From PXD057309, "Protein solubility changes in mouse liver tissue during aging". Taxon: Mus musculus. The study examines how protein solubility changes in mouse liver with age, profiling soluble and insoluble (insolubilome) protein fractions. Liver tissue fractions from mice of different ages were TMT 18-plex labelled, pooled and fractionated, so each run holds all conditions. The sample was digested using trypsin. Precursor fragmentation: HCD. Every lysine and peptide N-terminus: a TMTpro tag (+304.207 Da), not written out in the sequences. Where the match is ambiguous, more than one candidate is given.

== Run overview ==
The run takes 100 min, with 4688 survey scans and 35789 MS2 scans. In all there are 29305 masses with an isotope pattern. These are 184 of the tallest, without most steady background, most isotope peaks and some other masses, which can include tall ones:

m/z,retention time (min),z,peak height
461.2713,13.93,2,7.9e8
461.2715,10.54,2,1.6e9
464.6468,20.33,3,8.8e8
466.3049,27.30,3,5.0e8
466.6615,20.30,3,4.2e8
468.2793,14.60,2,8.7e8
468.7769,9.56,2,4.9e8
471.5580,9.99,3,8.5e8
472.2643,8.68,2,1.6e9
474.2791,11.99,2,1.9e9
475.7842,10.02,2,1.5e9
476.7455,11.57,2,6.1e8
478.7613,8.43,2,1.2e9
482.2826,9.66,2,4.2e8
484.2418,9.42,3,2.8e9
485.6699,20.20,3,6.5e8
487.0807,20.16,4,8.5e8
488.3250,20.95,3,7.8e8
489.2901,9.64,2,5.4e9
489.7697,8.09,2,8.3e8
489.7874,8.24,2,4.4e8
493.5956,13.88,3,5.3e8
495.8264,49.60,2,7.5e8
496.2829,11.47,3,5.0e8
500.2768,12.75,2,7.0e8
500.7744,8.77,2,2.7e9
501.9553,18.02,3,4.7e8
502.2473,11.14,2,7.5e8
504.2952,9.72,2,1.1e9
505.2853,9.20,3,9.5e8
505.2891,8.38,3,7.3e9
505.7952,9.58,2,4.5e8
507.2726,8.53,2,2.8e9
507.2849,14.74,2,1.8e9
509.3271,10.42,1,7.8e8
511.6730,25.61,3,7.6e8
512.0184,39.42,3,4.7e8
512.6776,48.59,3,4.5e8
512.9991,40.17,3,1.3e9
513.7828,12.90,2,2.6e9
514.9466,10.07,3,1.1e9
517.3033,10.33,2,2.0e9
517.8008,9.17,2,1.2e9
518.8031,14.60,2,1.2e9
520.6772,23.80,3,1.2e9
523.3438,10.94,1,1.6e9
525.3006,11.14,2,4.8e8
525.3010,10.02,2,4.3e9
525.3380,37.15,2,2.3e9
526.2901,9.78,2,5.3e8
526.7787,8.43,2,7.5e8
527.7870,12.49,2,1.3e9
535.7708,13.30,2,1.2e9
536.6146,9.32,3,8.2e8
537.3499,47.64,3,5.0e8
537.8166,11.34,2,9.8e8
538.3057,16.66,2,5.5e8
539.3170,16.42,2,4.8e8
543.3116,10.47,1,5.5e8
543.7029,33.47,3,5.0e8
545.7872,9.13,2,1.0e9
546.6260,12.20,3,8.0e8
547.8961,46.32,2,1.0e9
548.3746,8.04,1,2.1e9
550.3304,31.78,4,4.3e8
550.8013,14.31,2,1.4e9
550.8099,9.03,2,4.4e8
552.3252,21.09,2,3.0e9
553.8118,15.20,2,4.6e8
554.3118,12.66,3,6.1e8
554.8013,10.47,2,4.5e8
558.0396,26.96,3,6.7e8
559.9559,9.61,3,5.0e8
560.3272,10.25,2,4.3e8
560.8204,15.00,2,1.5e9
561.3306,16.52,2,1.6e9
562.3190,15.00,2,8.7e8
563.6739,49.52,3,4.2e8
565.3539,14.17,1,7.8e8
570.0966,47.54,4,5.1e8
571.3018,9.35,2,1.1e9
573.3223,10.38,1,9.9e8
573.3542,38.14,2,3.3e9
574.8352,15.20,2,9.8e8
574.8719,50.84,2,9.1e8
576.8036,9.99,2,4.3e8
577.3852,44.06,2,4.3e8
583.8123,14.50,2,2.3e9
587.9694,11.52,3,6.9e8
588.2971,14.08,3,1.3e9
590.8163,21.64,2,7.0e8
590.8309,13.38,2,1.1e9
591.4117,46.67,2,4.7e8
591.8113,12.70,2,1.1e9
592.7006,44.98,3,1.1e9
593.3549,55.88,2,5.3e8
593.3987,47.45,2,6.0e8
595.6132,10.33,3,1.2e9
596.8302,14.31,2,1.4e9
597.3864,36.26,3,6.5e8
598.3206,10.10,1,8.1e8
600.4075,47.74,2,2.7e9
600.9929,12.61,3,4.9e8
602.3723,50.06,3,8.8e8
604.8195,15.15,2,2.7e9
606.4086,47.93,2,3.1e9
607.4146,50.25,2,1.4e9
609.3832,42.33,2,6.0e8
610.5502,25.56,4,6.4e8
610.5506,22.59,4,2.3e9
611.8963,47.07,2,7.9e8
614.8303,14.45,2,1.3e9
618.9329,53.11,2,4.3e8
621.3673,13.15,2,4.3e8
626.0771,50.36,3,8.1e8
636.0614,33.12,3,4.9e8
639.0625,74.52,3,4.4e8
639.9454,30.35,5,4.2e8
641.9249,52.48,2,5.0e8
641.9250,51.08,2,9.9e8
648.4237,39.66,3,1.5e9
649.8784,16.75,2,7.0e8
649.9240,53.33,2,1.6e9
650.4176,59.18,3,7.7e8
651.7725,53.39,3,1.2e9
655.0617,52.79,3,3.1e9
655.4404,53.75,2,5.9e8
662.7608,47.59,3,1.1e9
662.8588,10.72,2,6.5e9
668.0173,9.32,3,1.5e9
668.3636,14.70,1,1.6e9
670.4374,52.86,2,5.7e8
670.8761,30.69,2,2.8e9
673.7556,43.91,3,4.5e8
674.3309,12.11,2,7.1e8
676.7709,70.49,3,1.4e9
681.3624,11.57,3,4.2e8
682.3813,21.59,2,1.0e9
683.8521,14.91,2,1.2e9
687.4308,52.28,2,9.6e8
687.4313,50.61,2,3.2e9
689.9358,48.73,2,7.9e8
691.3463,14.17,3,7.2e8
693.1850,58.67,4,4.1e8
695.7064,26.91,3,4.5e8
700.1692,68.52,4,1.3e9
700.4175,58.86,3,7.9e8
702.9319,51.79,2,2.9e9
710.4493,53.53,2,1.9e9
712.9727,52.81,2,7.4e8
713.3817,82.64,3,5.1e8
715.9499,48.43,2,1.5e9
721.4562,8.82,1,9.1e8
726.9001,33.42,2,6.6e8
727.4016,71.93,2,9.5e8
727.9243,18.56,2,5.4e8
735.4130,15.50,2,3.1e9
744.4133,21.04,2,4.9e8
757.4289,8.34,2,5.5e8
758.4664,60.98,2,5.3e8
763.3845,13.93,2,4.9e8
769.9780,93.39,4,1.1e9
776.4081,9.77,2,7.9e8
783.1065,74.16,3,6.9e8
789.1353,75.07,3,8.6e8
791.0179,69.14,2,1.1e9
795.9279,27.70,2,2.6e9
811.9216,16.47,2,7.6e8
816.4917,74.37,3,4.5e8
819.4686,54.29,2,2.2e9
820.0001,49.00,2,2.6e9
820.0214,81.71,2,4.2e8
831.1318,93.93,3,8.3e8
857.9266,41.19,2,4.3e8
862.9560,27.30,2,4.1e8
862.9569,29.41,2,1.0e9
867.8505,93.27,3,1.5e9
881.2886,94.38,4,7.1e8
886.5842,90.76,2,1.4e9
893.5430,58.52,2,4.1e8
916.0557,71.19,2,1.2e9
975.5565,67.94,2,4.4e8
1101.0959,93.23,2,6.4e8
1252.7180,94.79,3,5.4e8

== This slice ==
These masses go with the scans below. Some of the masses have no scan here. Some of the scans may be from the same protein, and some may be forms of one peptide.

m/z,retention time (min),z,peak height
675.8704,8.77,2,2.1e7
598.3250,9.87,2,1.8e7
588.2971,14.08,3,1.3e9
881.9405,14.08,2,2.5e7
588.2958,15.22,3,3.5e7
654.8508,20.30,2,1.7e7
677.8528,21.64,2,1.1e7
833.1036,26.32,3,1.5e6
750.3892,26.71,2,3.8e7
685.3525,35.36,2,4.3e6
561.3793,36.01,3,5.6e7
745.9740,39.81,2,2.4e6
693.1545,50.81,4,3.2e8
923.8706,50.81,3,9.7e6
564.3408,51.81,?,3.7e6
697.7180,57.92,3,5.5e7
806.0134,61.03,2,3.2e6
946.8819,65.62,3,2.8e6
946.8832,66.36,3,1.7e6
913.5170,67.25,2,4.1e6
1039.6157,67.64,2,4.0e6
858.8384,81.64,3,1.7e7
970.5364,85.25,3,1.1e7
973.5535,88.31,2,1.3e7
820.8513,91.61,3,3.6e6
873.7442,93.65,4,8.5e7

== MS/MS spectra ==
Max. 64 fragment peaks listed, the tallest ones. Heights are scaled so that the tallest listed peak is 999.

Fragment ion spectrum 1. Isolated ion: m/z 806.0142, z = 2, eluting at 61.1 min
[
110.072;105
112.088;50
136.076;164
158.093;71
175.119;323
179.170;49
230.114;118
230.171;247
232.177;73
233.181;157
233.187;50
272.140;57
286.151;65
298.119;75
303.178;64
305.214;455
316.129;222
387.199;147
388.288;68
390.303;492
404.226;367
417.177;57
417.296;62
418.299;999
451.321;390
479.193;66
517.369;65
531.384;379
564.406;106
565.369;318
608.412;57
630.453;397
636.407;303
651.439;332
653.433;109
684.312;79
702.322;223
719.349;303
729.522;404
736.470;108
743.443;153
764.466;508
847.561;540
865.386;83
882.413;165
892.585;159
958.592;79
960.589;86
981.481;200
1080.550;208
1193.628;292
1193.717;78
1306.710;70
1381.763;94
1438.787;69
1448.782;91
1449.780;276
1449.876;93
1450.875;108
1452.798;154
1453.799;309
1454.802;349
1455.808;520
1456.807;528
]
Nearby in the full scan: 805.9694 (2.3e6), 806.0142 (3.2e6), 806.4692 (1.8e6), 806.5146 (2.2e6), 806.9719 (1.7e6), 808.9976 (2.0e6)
Matched peaks: 305.214: intact tag | 390.303: a1 | 418.299: b1 | 451.321: y1 | 564.406: y2 | 565.369: b2 | 608.412: a3 | 636.407: b3 | 651.439: y3 | 736.470: a4 | 764.466: b4 | 847.561: y5 | 958.592: y6-NH3 | 960.589: b6 | 1193.717: y8
Assignment: IFAQPVSLK
P(correct): 0.99
Competing matches: n/a

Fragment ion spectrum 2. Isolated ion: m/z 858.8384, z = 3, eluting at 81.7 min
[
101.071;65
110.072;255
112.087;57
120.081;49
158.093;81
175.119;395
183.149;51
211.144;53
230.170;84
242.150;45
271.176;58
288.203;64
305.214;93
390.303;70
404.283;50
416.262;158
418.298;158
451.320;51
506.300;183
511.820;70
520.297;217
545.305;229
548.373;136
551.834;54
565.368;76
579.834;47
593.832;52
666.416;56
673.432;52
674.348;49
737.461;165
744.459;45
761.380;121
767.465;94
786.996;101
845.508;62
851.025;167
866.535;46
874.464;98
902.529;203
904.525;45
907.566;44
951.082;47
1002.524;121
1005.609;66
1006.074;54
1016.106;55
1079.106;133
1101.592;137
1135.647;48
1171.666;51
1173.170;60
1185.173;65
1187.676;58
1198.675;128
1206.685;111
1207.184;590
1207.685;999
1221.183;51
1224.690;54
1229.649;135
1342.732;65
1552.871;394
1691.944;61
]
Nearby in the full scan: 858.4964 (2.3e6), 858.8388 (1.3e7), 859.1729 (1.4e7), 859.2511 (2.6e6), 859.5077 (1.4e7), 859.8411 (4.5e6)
Matched peaks: 101.071: Q immonium | 112.087: R-NH3 immonium | 120.081: F immonium | 158.093: y1-NH3 | 175.119: y1 | 183.149: internal PL-CO | 211.144: internal PL | 242.150: internal IQ | 271.176: y2-NH3 | 288.203: y2 | 305.214: intact tag | 390.303: a1 | 416.262: y3 | 418.298: b1 | 511.820: b6^2 | 545.305: y4 | 551.834: b7-NH3^2 | 565.368: b2 | 666.416: b3 | 673.432: b9^2 | 674.348: y5 | 737.461: b10^2 | 761.380: y6 | 767.465: b4 | 786.996: b11^2 | 851.025: b12^2 | 866.535: b5 | 874.464: y7 | 904.525: y15^2 | 907.566: b13^2 | 951.082: b14^2 | 1002.524: y8 | 1005.609: b6-NH3 | 1079.106: y18^2 | 1101.592: y9 | 1135.647: b17-NH3^2 | 1229.649: y10 | 1342.732: y11 | 1552.871: y13 | 1691.944: y14-NH3
Assignment: LFTTVRPLIQVQLSEEQIR
P(correct): 0.99
Competing matches: n/a

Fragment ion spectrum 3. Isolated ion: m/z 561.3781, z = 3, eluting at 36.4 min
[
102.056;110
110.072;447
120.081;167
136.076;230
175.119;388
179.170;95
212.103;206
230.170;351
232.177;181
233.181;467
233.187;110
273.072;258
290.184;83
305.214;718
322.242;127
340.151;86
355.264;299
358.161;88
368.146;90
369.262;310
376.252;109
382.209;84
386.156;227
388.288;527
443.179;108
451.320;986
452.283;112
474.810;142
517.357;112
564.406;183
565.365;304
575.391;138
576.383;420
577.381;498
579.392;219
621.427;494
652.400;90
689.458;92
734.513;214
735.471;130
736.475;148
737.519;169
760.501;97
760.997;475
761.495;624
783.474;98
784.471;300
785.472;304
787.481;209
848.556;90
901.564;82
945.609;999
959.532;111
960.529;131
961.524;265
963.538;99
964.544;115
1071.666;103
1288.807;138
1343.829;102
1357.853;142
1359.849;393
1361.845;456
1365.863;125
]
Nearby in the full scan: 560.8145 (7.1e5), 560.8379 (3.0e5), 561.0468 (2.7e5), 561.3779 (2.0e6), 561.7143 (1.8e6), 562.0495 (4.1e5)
Matched peaks: 305.214: intact tag | 369.262: b1^2 | 382.209: internal PNLG | 451.320: y1 | 474.810: b3^2 | 564.406: y2 | 621.427: y3 | 734.513: y4 | 737.519: b1 | 848.556: y5 | 945.609: y6
Assignment: KPNLGLK
P(correct): 0.99
Competing matches: n/a

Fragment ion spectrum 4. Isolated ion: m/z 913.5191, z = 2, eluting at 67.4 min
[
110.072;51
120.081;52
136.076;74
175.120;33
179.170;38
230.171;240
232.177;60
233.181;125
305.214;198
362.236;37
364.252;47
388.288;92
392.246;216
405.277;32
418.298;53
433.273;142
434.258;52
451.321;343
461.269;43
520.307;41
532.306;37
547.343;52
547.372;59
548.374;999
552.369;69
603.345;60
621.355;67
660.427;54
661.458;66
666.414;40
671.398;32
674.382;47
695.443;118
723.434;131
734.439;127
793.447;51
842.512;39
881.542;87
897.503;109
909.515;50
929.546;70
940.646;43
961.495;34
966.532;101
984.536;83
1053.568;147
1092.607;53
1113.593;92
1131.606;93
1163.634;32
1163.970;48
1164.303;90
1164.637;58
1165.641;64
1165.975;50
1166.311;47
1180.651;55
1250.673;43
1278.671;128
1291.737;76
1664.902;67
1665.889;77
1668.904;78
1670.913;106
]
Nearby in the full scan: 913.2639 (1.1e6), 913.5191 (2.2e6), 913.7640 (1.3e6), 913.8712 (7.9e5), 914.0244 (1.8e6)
Matched peaks: 120.081: F immonium | 136.076: Y immonium | 305.214: intact tag | 405.277: a1 | 433.273: b1 | 451.321: y1 | 520.307: b2 | 548.374: y2 | 603.345: y7^2 | 621.355: b3 | 695.443: y3 | 734.439: b4 | 842.512: y4 | 897.503: b5 | 929.546: y5 | 966.532: b6-H2O | 984.536: b6 | 1092.607: y6 | 1113.593: b7-H2O | 1131.606: b7 | 1250.673: a8 | 1278.671: b8
Assignment: QSTLYSFFPK
P(correct): 0.90
Competing matches: n/a

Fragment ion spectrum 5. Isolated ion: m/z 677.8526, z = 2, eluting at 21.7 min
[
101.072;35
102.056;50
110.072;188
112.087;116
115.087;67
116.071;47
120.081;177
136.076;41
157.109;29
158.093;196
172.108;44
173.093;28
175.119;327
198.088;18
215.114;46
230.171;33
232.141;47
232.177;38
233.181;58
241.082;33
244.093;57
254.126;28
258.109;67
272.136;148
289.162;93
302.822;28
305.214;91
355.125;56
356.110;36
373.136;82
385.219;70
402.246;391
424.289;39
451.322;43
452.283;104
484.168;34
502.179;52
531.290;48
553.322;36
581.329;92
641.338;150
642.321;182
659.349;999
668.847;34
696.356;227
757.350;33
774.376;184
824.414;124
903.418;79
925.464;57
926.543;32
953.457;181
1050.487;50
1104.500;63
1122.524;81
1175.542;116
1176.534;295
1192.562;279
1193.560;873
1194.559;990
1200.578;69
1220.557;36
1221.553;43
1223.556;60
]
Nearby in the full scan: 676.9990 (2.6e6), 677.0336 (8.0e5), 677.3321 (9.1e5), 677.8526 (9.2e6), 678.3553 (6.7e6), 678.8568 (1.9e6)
Matched peaks: 101.072: Q immonium | 102.056: E immonium | 112.087: R-NH3 immonium | 120.081: F immonium | 157.109: y1-H2O | 158.093: y1-NH3 | 175.119: y1 | 215.114: y2-NH3 | 232.141: y2 | 244.093: internal DQ | 258.109: internal QE | 272.136: y3-NH3 | 289.162: y3 | 305.214: intact tag | 355.125: internal EDQ-H2O | 373.136: internal EDQ | 385.219: y4-NH3 | 402.246: y4 | 424.289: a1 | 452.283: b1 | 502.179: internal EDQE | 531.290: y5 | 581.329: b2 | 641.338: y6-H2O | 642.321: y6-NH3 | 659.349: y6 | 668.847: precursor-H2O^2 | 696.356: b3 | 757.350: y7-NH3 | 774.376: y7 | 824.414: b4 | 903.418: y8 | 925.464: a5 | 953.457: b5
Assignment: FEDQELGGR
P(correct): 0.99
Competing matches: n/a

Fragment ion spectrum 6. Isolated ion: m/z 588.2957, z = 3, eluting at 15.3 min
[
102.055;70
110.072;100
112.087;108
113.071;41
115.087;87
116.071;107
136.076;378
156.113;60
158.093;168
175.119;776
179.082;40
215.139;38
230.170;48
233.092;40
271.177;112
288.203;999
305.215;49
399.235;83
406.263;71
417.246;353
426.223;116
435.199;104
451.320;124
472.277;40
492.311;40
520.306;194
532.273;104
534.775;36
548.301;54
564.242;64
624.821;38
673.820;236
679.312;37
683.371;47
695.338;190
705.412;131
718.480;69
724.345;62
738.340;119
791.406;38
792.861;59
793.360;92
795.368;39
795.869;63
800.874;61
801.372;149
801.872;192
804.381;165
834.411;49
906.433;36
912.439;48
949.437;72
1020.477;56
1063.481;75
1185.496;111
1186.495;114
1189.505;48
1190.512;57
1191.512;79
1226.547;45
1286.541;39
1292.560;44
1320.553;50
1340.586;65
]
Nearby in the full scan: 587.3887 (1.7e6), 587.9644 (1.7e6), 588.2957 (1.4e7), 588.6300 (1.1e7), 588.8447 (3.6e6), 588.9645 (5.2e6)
Matched peaks: 102.055: E immonium | 112.087: R-NH3 immonium | 136.076: Y immonium | 158.093: y1-NH3 | 175.119: y1 | 271.177: y2-NH3 | 288.203: y2 | 305.215: intact tag | 399.235: y3-H2O | 406.263: b1 | 417.246: y3 | 426.223: y6^2 | 435.199: internal DRY | 492.311: a2 | 520.306: b2 | 532.273: y4 | 534.775: b6^2 | 564.242: internal RYDE | 673.820: b8^2 | 679.312: y10^2 | 683.371: b3 | 695.338: y5 | 738.340: b9^2 | 834.411: y6-NH3 | 912.439: b5 | 949.437: y7-NH3 | 1063.481: y8-NH3 | 1226.547: y9-NH3 | 1340.586: y10-NH3
Assignment: TNYNDRYDEIR
P(correct): 0.99
Competing matches: n/a

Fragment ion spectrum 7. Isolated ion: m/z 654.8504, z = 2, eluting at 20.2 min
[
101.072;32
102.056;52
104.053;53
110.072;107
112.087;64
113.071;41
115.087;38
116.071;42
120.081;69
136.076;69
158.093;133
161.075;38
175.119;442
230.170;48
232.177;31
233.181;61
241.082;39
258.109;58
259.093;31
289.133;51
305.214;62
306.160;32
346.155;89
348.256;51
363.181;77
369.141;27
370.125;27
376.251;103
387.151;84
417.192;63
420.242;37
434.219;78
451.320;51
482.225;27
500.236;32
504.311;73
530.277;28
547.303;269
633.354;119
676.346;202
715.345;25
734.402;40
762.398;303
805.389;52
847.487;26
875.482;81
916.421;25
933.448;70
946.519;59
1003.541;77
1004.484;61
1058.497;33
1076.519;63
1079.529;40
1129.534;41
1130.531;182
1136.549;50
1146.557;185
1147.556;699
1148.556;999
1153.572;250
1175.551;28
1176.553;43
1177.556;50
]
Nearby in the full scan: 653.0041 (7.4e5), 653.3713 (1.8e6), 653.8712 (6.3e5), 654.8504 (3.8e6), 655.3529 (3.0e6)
Matched peaks: 101.072: Q immonium | 102.056: E immonium | 104.053: M immonium | 112.087: R-NH3 immonium | 158.093: y1-NH3 | 175.119: y1 | 289.133: y2-NH3 | 305.214: intact tag | 306.160: y2 | 346.155: y3-NH3 | 348.256: a1 | 363.181: y3 | 369.141: internal QEE-H2O | 376.251: b1 | 387.151: internal QEE | 417.192: y4-NH3 | 434.219: y4 | 500.236: internal QEEL | 504.311: b2 | 530.277: y5-NH3 | 547.303: y5 | 633.354: b3 | 676.346: y6 | 734.402: a4 | 762.398: b4 | 805.389: y7 | 847.487: a5 | 875.482: b5 | 916.421: y8-NH3 | 933.448: y8 | 946.519: b6 | 1003.541: b7
Assignment: AQEELAGMR
P(correct): 0.99
Competing matches: n/a

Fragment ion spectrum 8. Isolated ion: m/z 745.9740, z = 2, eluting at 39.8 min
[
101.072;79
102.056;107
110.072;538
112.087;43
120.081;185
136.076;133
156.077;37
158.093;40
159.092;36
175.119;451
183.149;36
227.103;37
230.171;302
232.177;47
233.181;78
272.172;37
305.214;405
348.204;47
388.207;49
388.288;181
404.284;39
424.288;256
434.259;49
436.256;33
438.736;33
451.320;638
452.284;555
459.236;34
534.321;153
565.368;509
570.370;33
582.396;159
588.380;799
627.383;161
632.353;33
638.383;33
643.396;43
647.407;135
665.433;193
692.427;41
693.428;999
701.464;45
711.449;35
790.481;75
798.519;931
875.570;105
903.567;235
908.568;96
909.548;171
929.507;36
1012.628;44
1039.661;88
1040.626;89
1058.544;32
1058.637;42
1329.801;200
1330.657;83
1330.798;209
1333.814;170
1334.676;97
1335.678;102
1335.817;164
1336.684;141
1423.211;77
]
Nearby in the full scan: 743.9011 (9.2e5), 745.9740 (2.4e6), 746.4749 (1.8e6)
Matched peaks: 101.072: Q immonium | 110.072: H immonium | 120.081: F immonium | 305.214: intact tag | 348.204: internal PIH | 424.288: a1 | 451.320: y1 | 452.284: b1 | 565.368: b2 | 570.370: y2-H2O | 588.380: y2 | 665.433: a3 | 693.428: b3 | 701.464: y3 | 790.481: b4 | 798.519: y4 | 875.570: a5 | 903.567: b5 | 909.548: y5-NH3 | 1012.628: a6 | 1039.661: y6 | 1040.626: b6
Assignment: FLQPIHK
P(correct): 0.99
Competing matches: n/a

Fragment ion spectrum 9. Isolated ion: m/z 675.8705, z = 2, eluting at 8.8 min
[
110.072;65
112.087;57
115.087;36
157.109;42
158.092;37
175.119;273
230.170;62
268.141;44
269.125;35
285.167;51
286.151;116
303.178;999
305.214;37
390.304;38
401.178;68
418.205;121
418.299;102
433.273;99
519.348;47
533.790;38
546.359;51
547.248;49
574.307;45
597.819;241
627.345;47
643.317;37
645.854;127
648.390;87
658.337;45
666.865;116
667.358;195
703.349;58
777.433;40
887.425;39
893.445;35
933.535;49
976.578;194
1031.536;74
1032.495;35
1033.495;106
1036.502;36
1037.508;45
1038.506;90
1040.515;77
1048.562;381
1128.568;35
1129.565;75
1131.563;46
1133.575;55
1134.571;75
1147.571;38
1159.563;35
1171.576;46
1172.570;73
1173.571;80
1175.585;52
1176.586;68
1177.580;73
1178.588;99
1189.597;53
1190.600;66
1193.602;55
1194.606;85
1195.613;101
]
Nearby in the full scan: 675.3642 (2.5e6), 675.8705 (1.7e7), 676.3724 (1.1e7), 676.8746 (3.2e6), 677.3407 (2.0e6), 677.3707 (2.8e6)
Matched peaks: 112.087: R-NH3 immonium | 157.109: y1-H2O | 158.092: y1-NH3 | 175.119: y1 | 285.167: y2-H2O | 286.151: y2-NH3 | 303.178: y2 | 305.214: intact tag | 390.304: a1 | 401.178: y3-NH3 | 418.205: y3 | 418.299: b1 | 519.348: b2 | 574.307: y4 | 648.390: b3 | 666.865: precursor-H2O^2 | 667.358: precursor-NH3^2 | 703.349: y5 | 777.433: b4 | 933.535: b5 | 1031.536: b6-NH3 | 1048.562: b6
Assignment: LTEERDQR
P(correct): 0.99
Competing matches: n/a

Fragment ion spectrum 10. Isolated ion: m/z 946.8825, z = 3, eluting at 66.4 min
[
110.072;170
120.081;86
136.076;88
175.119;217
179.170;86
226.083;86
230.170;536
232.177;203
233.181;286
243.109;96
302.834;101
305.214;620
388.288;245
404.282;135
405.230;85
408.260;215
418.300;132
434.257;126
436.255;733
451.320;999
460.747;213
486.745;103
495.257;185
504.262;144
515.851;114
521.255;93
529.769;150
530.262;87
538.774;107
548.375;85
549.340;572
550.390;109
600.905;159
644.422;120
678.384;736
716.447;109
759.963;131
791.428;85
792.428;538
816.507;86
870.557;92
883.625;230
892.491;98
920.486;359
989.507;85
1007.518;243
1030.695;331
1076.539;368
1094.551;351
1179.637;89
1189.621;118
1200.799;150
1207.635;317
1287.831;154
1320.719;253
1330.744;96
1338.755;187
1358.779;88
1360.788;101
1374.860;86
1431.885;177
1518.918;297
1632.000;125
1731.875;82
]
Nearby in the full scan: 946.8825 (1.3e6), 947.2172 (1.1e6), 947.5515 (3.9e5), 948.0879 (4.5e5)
Matched peaks: 120.081: F immonium | 243.109: internal NQ | 305.214: intact tag | 408.260: a1 | 436.255: b1 | 451.320: y1 | 515.851: y3^2 | 549.340: b2 | 600.905: y5^2 | 644.422: y6^2 | 678.384: b3 | 716.447: y8^2 | 759.963: y9^2 | 792.428: b4 | 816.507: y10^2 | 883.625: y2 | 892.491: a5 | 920.486: b5 | 989.507: b6-H2O | 1007.518: b6 | 1030.695: y3 | 1076.539: b7-H2O | 1094.551: b7 | 1179.637: a8 | 1189.621: b8-H2O | 1200.799: y5 | 1207.635: b8 | 1287.831: y6 | 1320.719: b9 | 1374.860: y7 | 1431.885: y8 | 1518.918: y9 | 1632.000: y10
Assignment: MLENQSSLLSGSSGIFKK
P(correct): 0.99
Competing matches: n/a

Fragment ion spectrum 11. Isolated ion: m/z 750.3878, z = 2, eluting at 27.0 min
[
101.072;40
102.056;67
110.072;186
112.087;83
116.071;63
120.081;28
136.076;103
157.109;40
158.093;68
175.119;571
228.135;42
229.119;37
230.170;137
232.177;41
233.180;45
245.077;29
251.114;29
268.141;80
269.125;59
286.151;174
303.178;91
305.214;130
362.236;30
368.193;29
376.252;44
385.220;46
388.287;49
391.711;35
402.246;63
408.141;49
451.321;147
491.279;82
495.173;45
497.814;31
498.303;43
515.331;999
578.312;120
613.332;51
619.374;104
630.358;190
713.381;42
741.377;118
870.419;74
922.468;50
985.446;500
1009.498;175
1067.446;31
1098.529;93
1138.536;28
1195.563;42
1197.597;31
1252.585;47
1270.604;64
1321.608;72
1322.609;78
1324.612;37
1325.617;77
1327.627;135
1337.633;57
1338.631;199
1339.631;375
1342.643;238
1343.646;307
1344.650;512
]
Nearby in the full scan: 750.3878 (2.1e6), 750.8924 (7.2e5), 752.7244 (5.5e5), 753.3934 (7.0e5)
Matched peaks: 101.072: Q immonium | 102.056: E immonium | 112.087: R-NH3 immonium | 136.076: Y immonium | 157.109: y1-H2O | 158.093: y1-NH3 | 175.119: y1 | 228.135: internal VQ | 229.119: internal DL | 245.077: internal ED | 286.151: y2-NH3 | 303.178: y2 | 305.214: intact tag | 362.236: b1 | 385.220: y3-NH3 | 402.246: y3 | 408.141: internal YED | 491.279: b2 | 495.173: internal SYED | 498.303: y4-NH3 | 515.331: y4 | 578.312: b3 | 613.332: y5-NH3 | 630.358: y5 | 713.381: a4 | 741.377: b4 | 870.419: b5 | 922.468: y7 | 985.446: b6 | 1009.498: y8 | 1098.529: b7 | 1138.536: y9 | 1197.597: b8
Assignment: GESYEDLVQR
P(correct): 0.99
Competing matches: n/a

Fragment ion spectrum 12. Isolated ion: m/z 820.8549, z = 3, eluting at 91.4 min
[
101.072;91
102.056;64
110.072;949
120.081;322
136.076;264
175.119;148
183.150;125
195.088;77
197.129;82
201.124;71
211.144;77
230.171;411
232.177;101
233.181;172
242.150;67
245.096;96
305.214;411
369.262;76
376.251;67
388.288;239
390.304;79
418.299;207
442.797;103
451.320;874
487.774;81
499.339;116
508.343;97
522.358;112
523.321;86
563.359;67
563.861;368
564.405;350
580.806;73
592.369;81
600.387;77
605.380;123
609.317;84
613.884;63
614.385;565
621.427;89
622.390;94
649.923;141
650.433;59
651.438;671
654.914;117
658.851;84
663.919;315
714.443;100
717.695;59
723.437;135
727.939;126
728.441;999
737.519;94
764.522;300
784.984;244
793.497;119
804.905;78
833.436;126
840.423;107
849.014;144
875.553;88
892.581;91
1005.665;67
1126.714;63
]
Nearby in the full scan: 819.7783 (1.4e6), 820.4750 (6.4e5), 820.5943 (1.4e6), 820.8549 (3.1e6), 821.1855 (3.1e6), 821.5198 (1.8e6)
Matched peaks: 101.072: Q immonium | 102.056: E immonium | 120.081: F immonium | 201.124: internal TV | 242.150: internal LQ | 305.214: intact tag | 369.262: b1^2 | 442.797: b2^2 | 451.320: y1 | 499.339: b3^2 | 563.861: b4^2 | 564.405: y2 | 605.380: b5-H2O^2 | 614.385: b5^2 | 651.438: y3 | 654.914: b6-H2O^2 | 663.919: b6^2 | 723.437: y10-H2O^2 | 728.441: b7^2 | 737.519: b1 | 764.522: y4 | 784.984: b8^2 | 849.014: b9^2 | 875.553: y5-NH3 | 892.581: y5 | 1005.665: y6 | 1126.714: b4
Assignment: KFLETVELQISLK
P(correct): 0.90
Competing matches: n/a

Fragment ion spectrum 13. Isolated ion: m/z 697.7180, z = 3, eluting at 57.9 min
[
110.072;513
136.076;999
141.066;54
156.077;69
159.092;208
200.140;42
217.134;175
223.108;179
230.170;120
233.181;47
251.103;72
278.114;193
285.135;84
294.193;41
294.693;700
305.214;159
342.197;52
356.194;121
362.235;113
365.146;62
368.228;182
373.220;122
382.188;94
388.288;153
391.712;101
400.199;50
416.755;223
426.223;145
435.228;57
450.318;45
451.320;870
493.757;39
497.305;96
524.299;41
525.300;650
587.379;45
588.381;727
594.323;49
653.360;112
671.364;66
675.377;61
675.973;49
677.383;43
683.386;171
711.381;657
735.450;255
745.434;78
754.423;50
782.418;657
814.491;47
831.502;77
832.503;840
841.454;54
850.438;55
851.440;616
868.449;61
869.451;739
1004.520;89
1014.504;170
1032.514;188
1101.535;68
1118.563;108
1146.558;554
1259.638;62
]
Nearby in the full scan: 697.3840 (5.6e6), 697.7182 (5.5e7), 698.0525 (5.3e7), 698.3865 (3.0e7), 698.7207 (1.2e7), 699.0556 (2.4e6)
Matched peaks: 110.072: H immonium | 136.076: Y immonium | 159.092: W immonium | 223.108: internal SY-CO | 251.103: internal SY | 278.114: internal YN | 285.135: internal FH | 294.693: y2^2 | 305.214: intact tag | 362.235: b1 | 365.146: internal SYN | 368.228: y3^2 | 382.188: internal PFH | 416.755: y4^2 | 451.320: y1 | 497.305: a2 | 525.300: b2 | 588.381: y2 | 683.386: a3 | 711.381: b3 | 735.450: y3 | 754.423: a4 | 782.418: b4 | 814.491: y4-H2O | 832.503: y4 | 841.454: a5 | 851.440: b5-H2O | 869.451: b5 | 1004.520: a6 | 1014.504: b6-H2O | 1032.514: b6 | 1118.563: a7 | 1146.558: b7 | 1259.638: b8
Assignment: GYWASYNIPFHK
P(correct): 0.99
Competing matches: n/a

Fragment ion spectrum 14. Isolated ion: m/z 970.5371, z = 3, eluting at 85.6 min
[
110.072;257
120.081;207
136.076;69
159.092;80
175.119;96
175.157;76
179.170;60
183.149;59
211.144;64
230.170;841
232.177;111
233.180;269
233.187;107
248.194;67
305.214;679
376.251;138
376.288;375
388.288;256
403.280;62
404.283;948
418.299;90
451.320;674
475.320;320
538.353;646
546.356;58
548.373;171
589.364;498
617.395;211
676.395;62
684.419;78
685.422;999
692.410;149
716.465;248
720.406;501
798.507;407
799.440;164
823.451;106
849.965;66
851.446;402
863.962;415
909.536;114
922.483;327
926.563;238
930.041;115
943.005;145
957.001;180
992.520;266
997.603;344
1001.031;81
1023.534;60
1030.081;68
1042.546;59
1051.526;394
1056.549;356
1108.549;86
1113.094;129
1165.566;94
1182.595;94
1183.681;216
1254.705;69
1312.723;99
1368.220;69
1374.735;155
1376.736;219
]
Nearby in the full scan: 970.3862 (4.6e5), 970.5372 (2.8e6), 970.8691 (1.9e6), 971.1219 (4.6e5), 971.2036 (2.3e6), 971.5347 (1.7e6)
Matched peaks: 120.081: F immonium | 159.092: W immonium | 305.214: intact tag | 376.288: a1 | 404.283: b1 | 451.320: y1 | 475.320: b2 | 538.353: y2 | 589.364: b3 | 676.395: internal EGGK | 685.422: y3 | 692.410: a4 | 720.406: b4 | 798.507: y4 | 799.440: b10^2 | 823.451: a5 | 851.446: b5 | 863.962: b11^2 | 909.536: y5-NH3 | 922.483: b6 | 926.563: y5 | 930.041: y11^2 | 957.001: b12^2 | 992.520: b13^2 | 997.603: y6 | 1023.534: a7 | 1030.081: y13^2 | 1051.526: b7 | 1056.549: b14^2 | 1108.549: b8 | 1113.094: b15^2 | 1165.566: b9 | 1183.681: y7 | 1312.723: y8
Assignment: VANMMAEGGKEWAQIFSK
P(correct): 0.99
Competing matches: n/a

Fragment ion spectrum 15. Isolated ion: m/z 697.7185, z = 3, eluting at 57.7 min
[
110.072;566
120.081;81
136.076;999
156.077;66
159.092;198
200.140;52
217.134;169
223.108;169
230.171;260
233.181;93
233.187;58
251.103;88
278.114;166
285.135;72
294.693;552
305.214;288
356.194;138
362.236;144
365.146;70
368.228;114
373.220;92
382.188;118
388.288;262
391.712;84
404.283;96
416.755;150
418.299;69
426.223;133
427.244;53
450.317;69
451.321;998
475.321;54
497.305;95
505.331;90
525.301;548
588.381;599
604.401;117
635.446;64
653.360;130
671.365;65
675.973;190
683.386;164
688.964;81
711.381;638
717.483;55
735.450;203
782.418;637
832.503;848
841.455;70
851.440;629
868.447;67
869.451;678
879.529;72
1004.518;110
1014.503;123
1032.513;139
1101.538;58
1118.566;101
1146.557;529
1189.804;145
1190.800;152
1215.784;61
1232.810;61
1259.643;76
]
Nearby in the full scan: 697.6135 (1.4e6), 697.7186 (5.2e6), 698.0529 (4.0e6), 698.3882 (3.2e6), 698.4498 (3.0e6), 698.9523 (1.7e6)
Same precursor as scan 13 and at about the same time. Shared peaks include scan 13's b8, y1, y2, y2^2, y3, y3^2, y4 and y4^2.
Matched peaks: 110.072: H immonium | 120.081: F immonium | 136.076: Y immonium | 159.092: W immonium | 223.108: internal SY-CO | 251.103: internal SY | 278.114: internal YN | 285.135: internal FH | 294.693: y2^2 | 305.214: intact tag | 362.236: b1 | 365.146: internal SYN | 368.228: y3^2 | 382.188: internal PFH | 416.755: y4^2 | 451.321: y1 | 497.305: a2 | 525.301: b2 | 588.381: y2 | 683.386: a3 | 711.381: b3 | 735.450: y3 | 782.418: b4 | 832.503: y4 | 841.455: a5 | 851.440: b5-H2O | 869.451: b5 | 1004.518: a6 | 1014.503: b6-H2O | 1032.513: b6 | 1118.566: a7 | 1146.557: b7 | 1259.643: b8
Assignment: GYWASYNIPFHK
P(correct): 0.99
Competing matches: n/a

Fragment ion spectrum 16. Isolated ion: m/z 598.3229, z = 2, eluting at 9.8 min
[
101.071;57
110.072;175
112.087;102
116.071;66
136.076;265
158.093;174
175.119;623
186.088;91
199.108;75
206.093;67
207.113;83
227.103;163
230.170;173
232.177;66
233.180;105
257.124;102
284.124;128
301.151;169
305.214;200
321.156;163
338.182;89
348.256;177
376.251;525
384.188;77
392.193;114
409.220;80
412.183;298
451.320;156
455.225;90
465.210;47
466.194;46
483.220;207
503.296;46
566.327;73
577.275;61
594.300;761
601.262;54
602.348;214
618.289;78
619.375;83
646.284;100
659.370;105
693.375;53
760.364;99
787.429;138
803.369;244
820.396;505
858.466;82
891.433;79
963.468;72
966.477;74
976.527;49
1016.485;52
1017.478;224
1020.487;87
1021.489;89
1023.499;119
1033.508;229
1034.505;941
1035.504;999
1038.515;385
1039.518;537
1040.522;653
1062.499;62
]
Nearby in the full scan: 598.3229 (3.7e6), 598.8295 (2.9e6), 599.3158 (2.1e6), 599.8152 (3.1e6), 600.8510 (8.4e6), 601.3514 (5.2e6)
Matched peaks: 101.071: Q immonium | 112.087: R-NH3 immonium | 136.076: Y immonium | 158.093: y1-NH3 | 175.119: y1 | 257.124: internal GQA | 284.124: internal PEG | 305.214: intact tag | 321.156: y2-NH3 | 338.182: y2 | 348.256: a1 | 376.251: b1 | 392.193: y3-NH3 | 409.220: y3 | 412.183: internal PEGQ | 483.220: internal PEGQA | 577.275: y5-NH3 | 594.300: y5 | 602.348: b3 | 646.284: internal PEGQAY | 659.370: b4 | 787.429: b5 | 803.369: y7-NH3 | 820.396: y7 | 858.466: b6
Assignment: APEGQAYR
P(correct): 0.99
Competing matches: n/a

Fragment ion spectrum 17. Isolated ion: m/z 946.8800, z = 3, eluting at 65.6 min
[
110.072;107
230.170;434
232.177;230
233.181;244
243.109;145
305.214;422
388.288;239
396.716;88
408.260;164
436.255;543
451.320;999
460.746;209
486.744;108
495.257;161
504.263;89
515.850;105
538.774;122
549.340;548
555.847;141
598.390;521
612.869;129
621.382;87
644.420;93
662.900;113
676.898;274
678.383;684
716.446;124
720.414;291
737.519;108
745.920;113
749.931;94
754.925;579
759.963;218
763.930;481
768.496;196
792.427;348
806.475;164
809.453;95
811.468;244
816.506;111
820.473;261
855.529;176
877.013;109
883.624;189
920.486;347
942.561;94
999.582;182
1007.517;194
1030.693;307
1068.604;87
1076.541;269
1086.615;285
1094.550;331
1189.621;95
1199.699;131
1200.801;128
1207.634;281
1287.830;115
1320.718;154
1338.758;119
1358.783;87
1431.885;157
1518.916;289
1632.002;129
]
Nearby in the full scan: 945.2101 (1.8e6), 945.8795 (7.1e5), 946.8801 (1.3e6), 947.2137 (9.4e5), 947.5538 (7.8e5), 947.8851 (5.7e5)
Same precursor as scan 10. Recurring here: that scan's y6, y6^2, y8, y8^2, y9, y9^2, y10 and y10^2.
Matched peaks: 243.109: internal NQ | 305.214: intact tag | 408.260: a1 | 436.255: b1 | 451.320: y1 | 515.850: y3^2 | 549.340: b2 | 644.420: y6^2 | 678.383: b3 | 716.446: y8^2 | 759.963: y9^2 | 792.427: b4 | 816.506: y10^2 | 883.624: y2 | 920.486: b5 | 1007.517: b6 | 1030.693: y3 | 1076.541: b7-H2O | 1094.550: b7 | 1189.621: b8-H2O | 1200.801: y5 | 1207.634: b8 | 1287.830: y6 | 1320.718: b9 | 1431.885: y8 | 1518.916: y9 | 1632.002: y10
Assignment: MLENQSSLLSGSSGIFKK
P(correct): 0.99
Competing matches: n/a

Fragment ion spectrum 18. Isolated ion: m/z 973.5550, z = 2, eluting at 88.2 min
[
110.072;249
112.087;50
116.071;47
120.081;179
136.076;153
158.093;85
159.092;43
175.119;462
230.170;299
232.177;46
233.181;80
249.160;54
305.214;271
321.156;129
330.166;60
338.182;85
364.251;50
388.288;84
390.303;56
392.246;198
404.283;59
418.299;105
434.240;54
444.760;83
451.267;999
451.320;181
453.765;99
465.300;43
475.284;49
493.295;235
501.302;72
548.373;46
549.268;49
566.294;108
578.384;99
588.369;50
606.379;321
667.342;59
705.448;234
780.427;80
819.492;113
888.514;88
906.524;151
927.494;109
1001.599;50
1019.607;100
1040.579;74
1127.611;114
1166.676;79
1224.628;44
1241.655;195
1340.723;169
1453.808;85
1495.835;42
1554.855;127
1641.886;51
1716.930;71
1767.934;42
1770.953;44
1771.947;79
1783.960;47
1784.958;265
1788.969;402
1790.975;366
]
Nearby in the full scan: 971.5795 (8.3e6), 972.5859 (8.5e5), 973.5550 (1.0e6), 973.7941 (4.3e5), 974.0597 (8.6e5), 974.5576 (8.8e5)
Matched peaks: 112.087: R-NH3 immonium | 120.081: F immonium | 136.076: Y immonium | 158.093: y1-NH3 | 175.119: y1 | 305.214: intact tag | 321.156: y2-NH3 | 330.166: internal LTD | 338.182: y2 | 364.251: a1 | 392.246: b1 | 434.240: y3-NH3 | 451.267: y3 | 465.300: a2 | 475.284: b2-H2O | 493.295: b2 | 549.268: y4-NH3 | 566.294: y4 | 578.384: a3 | 588.369: b3-H2O | 606.379: b3 | 667.342: y5 | 705.448: b4 | 780.427: y6 | 819.492: b5 | 888.514: b6-H2O | 906.524: b6 | 927.494: y7 | 1001.599: b7-H2O | 1019.607: b7 | 1040.579: y8 | 1127.611: y9 | 1166.676: b8 | 1224.628: y10-NH3 | 1241.655: y10 | 1340.723: y11 | 1453.808: y12 | 1495.835: b11 | 1554.855: y13
Assignment: STLVNSLFLTDLYR
P(correct): 0.99
Competing matches: n/a

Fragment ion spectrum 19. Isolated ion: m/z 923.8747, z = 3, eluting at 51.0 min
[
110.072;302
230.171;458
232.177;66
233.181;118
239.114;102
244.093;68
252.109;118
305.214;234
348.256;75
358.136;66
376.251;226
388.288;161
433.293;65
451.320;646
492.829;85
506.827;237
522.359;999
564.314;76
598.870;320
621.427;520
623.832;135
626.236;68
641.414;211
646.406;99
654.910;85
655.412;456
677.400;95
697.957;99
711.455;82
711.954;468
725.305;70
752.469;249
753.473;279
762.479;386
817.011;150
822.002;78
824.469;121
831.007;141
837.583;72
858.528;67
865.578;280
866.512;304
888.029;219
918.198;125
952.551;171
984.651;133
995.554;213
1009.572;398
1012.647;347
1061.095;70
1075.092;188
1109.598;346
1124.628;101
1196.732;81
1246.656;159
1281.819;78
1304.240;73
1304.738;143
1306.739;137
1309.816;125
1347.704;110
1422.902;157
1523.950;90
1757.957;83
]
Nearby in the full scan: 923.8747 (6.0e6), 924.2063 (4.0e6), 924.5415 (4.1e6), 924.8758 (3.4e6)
Matched peaks: 110.072: H immonium | 239.114: internal TH | 244.093: internal NE | 252.109: internal HN | 305.214: intact tag | 348.256: a1 | 358.136: internal NEN | 376.251: b1 | 433.293: b3^2 | 451.320: y1 | 506.827: b4^2 | 522.359: y2 | 598.870: b6^2 | 621.427: y3 | 623.832: y8^2 | 646.406: b7-H2O^2 | 655.412: b7^2 | 711.954: b8^2 | 752.469: y4 | 753.473: b9-H2O^2 | 762.479: b9^2 | 822.002: b10-H2O^2 | 831.007: b10^2 | 837.583: a3 | 865.578: b3 | 866.512: y5 | 888.029: b11^2 | 918.198: precursor-NH3^3 | 952.551: b12^2 | 984.651: a4 | 995.554: y6 | 1009.572: b13^2 | 1012.647: b4 | 1075.092: b14^2 | 1109.598: y7 | 1124.628: b15^2 | 1196.732: b6 | 1246.656: y8 | 1281.819: a7 | 1309.816: b7 | 1347.704: y9 | 1422.902: b8 | 1523.950: b9 | 1757.957: y13
Assignment: AGKFPSLLTHNENMVAK
P(correct): 0.99
Competing matches: n/a

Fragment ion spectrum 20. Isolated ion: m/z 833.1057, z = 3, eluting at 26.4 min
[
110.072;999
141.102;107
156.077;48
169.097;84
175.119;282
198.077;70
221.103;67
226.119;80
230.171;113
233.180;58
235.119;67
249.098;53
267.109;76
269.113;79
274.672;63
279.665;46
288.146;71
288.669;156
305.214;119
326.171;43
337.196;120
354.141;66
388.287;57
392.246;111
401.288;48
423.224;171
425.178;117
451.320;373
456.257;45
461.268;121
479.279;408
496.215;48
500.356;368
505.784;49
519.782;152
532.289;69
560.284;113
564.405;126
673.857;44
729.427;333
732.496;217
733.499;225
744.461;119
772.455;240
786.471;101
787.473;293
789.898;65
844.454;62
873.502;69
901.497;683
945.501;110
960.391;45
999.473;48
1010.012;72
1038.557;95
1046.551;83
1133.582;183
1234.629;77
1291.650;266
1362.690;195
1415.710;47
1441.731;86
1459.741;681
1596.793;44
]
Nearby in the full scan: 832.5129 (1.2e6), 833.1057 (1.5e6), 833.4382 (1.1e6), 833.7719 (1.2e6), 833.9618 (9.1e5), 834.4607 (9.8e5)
Matched peaks: 110.072: H immonium | 141.102: internal PA-CO | 169.097: internal PA | 175.119: y1 | 226.119: internal PAG | 235.119: internal HP | 249.098: internal EH-H2O | 267.109: internal EH | 305.214: intact tag | 326.171: internal PVE | 392.246: b1 | 401.288: y3 | 423.224: internal PPVE | 461.268: b2-H2O | 479.279: b2 | 500.356: y4 | 519.782: b7^2 | 560.284: internal PPVEH | 673.857: b11-H2O^2 | 729.427: y6 | 744.461: a5 | 772.455: b5 | 789.898: y15-H2O^2 | 844.454: y7 | 873.502: a6 | 901.497: b6 | 945.501: y8 | 999.473: b17^2 | 1010.012: y19^2 | 1038.557: b7 | 1046.551: y9 | 1133.582: y10 | 1234.629: y11 | 1291.650: y12 | 1362.690: y13 | 1441.731: y14-H2O | 1459.741: y14 | 1596.793: y15
Assignment: SSPPVEHPAGTSTTDNDVIIR
P(correct): 0.99
Competing matches: n/a

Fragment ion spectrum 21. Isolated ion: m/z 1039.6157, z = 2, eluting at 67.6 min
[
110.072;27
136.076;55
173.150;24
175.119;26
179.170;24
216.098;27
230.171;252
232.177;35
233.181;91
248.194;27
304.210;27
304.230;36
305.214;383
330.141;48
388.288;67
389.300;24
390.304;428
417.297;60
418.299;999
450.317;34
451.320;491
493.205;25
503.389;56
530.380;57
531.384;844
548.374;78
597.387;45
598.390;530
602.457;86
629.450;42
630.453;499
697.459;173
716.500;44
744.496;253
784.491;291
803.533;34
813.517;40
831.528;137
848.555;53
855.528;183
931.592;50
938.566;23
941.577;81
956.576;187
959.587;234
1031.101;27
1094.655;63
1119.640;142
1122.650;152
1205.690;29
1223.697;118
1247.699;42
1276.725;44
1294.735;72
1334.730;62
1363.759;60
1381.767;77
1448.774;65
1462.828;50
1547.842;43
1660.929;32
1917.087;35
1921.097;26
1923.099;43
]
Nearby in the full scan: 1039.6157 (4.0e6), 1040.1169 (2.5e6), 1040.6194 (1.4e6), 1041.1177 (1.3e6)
Matched peaks: 136.076: Y immonium | 216.098: internal SQ | 305.214: intact tag | 330.141: internal NSQ | 390.304: a1 | 418.299: b1 | 451.320: y1 | 493.205: internal NSQY | 503.389: a2 | 531.384: b2 | 598.390: y2 | 602.457: a3 | 630.453: b3 | 697.459: y3 | 716.500: a4 | 744.496: b4 | 784.491: y4 | 803.533: a5 | 813.517: b5-H2O | 831.528: b5 | 855.528: y5 | 931.592: a6 | 938.566: y6-H2O | 941.577: b6-H2O | 956.576: y6 | 959.587: b6 | 1031.101: precursor-NH3^2 | 1094.655: a7 | 1119.640: y7 | 1122.650: b7 | 1205.690: b8-H2O | 1223.697: b8 | 1247.699: y8 | 1276.725: b9-H2O | 1294.735: b9 | 1334.730: y9 | 1363.759: b10-H2O | 1381.767: b10 | 1448.774: y10 | 1462.828: b11-H2O | 1547.842: y11 | 1660.929: y12
Assignment: ILVNSQYTASVFK
P(correct): 0.99
Competing matches: n/a

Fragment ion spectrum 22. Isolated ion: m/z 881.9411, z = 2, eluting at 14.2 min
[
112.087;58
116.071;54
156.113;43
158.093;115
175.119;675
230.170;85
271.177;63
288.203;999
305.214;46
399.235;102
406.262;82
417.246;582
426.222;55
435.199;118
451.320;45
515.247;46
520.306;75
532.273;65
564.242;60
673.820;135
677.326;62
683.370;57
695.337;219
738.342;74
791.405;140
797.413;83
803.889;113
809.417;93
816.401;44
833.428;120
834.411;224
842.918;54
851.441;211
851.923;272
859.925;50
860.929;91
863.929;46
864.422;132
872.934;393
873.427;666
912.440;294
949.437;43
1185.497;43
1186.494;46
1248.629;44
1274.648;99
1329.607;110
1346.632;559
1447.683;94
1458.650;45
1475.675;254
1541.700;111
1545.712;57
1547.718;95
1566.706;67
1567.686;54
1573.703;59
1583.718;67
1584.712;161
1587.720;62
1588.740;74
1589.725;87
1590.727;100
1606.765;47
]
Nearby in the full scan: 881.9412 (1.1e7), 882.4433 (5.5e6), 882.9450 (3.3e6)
The same neutral mass as scan 6, in a different charge state. Recurring here: scan 6's b8^2, b9^2, y1, y2, y3, y4, y5 and y6^2.
Matched peaks: 112.087: R-NH3 immonium | 158.093: y1-NH3 | 175.119: y1 | 271.177: y2-NH3 | 288.203: y2 | 305.214: intact tag | 399.235: y3-H2O | 406.262: b1 | 417.246: y3 | 426.222: y6^2 | 435.199: internal DRY | 515.247: y4-NH3 | 520.306: b2 | 532.273: y4 | 564.242: internal RYDE | 673.820: b8^2 | 677.326: y5-H2O | 683.370: b3 | 695.337: y5 | 738.342: b9^2 | 797.413: b4 | 833.428: y6-H2O | 834.411: y6-NH3 | 851.441: y6 | 872.934: precursor-H2O^2 | 873.427: precursor-NH3^2 | 912.440: b5 | 949.437: y7-NH3 | 1329.607: b8-NH3 | 1346.632: b8 | 1447.683: a9 | 1458.650: b9-NH3 | 1475.675: b9
Assignment: TNYNDRYDEIR
P(correct): 0.99
Competing matches: n/a

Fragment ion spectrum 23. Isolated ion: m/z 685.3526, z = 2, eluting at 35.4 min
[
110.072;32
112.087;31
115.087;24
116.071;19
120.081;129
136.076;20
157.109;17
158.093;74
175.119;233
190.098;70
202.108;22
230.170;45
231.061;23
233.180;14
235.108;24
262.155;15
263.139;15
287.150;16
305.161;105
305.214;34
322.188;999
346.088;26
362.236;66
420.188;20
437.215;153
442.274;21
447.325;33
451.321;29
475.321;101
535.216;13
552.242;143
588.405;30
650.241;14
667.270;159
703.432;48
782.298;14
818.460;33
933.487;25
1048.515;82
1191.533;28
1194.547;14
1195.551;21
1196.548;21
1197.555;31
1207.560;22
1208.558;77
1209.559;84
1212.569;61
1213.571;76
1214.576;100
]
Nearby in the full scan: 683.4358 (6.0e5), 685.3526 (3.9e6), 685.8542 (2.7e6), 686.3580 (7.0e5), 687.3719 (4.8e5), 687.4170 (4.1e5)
Matched peaks: 112.087: R-NH3 immonium | 120.081: F immonium | 157.109: y1-H2O | 158.093: y1-NH3 | 175.119: y1 | 231.061: internal DD | 305.161: y2-NH3 | 305.214: intact tag | 322.188: y2 | 346.088: internal DDD | 362.236: b1 | 420.188: y3-NH3 | 437.215: y3 | 447.325: a2 | 475.321: b2 | 535.216: y4-NH3 | 552.242: y4 | 588.405: b3 | 650.241: y5-NH3 | 667.270: y5 | 703.432: b4 | 782.298: y6 | 818.460: b5 | 933.487: b6 | 1048.515: b7
Assignment: GIIDDDDFR
P(correct): 0.99
Competing matches: n/a

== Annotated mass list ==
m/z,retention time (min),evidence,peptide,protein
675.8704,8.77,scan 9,LTEERDQR,Myo18a
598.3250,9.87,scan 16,APEGQAYR,Myo18a
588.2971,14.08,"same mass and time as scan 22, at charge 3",TNYNDRYDEIR,Rpl7a
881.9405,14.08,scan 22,TNYNDRYDEIR,Rpl7a
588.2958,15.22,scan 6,TNYNDRYDEIR,Rpl7a
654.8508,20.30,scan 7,AQEELAGMR,Rai14
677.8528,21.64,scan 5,FEDQELGGR,Baz1b
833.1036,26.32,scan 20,SSPPVEHPAGTSTTDNDVIIR,Rai14
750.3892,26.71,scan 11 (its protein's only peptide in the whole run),GESYEDLVQR,Pfkfb1 (or a close relative) (rests on one peptide)
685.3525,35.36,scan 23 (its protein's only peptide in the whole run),GIIDDDDFR,Tut7 (rests on one peptide)
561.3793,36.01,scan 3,KPNLGLK,Baz1b
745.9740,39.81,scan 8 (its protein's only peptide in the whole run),FLQPIHK,Sec23b (rests on one peptide)
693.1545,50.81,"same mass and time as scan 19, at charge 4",AGKFPSLLTHNENMVAK,Rpl10a
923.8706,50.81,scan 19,AGKFPSLLTHNENMVAK,Rpl10a
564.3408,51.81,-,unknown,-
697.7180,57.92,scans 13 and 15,GYWASYNIPFHK,Plbd1
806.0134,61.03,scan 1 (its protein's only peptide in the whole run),IFAQPVSLK,Brd1 (rests on one peptide)
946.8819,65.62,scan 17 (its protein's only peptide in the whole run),MLENQSSLLSGSSGIFKK,Slc16a10 (rests on one peptide)
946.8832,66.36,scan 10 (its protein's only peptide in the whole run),MLENQSSLLSGSSGIFKK,Slc16a10 (rests on one peptide)
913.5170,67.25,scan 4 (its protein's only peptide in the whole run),QSTLYSFFPK,Msh6 (rests on one peptide)
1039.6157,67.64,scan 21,ILVNSQYTASVFK,Alg2
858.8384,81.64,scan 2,LFTTVRPLIQVQLSEEQIR,Myo18a
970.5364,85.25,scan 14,VANMMAEGGKEWAQIFSK,Plbd1
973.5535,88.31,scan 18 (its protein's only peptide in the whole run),STLVNSLFLTDLYR,Septin4 (rests on one peptide)
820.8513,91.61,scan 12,KFLETVELQISLK,Rpl10a
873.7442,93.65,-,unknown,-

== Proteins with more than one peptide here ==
- Scans 2, 9 and 16: 3 peptides of Unconventional myosin-XVIIIa (Myo18a, Q9JMH9). These scans cover residues 244-251, 1235-1253 and 1851-1858 of its 2050 residues.
- Scans 3 and 5: 2 peptides of Tyrosine-protein kinase BAZ1B (Baz1b, Q9Z277). These scans cover residues 581-589 and 1037-1043 of its 1479 residues.
- Scans 7 and 20: 2 peptides of Ankycorbin (Rai14, Q9EP71). These scans cover residues 413-433 and 858-866 of its 979 residues.
- Scans 12 and 19: 2 peptides of Large ribosomal subunit protein uL1 (Rpl10a, P53026). These scans cover residues 27-39 and 131-147 of its 217 residues.
- Scans 13, 14 and 15: 2 peptides of Phospholipase B-like 1 (Plbd1, Q8VCI0). These scans cover residues 329-346 and 397-408 of its 550 residues.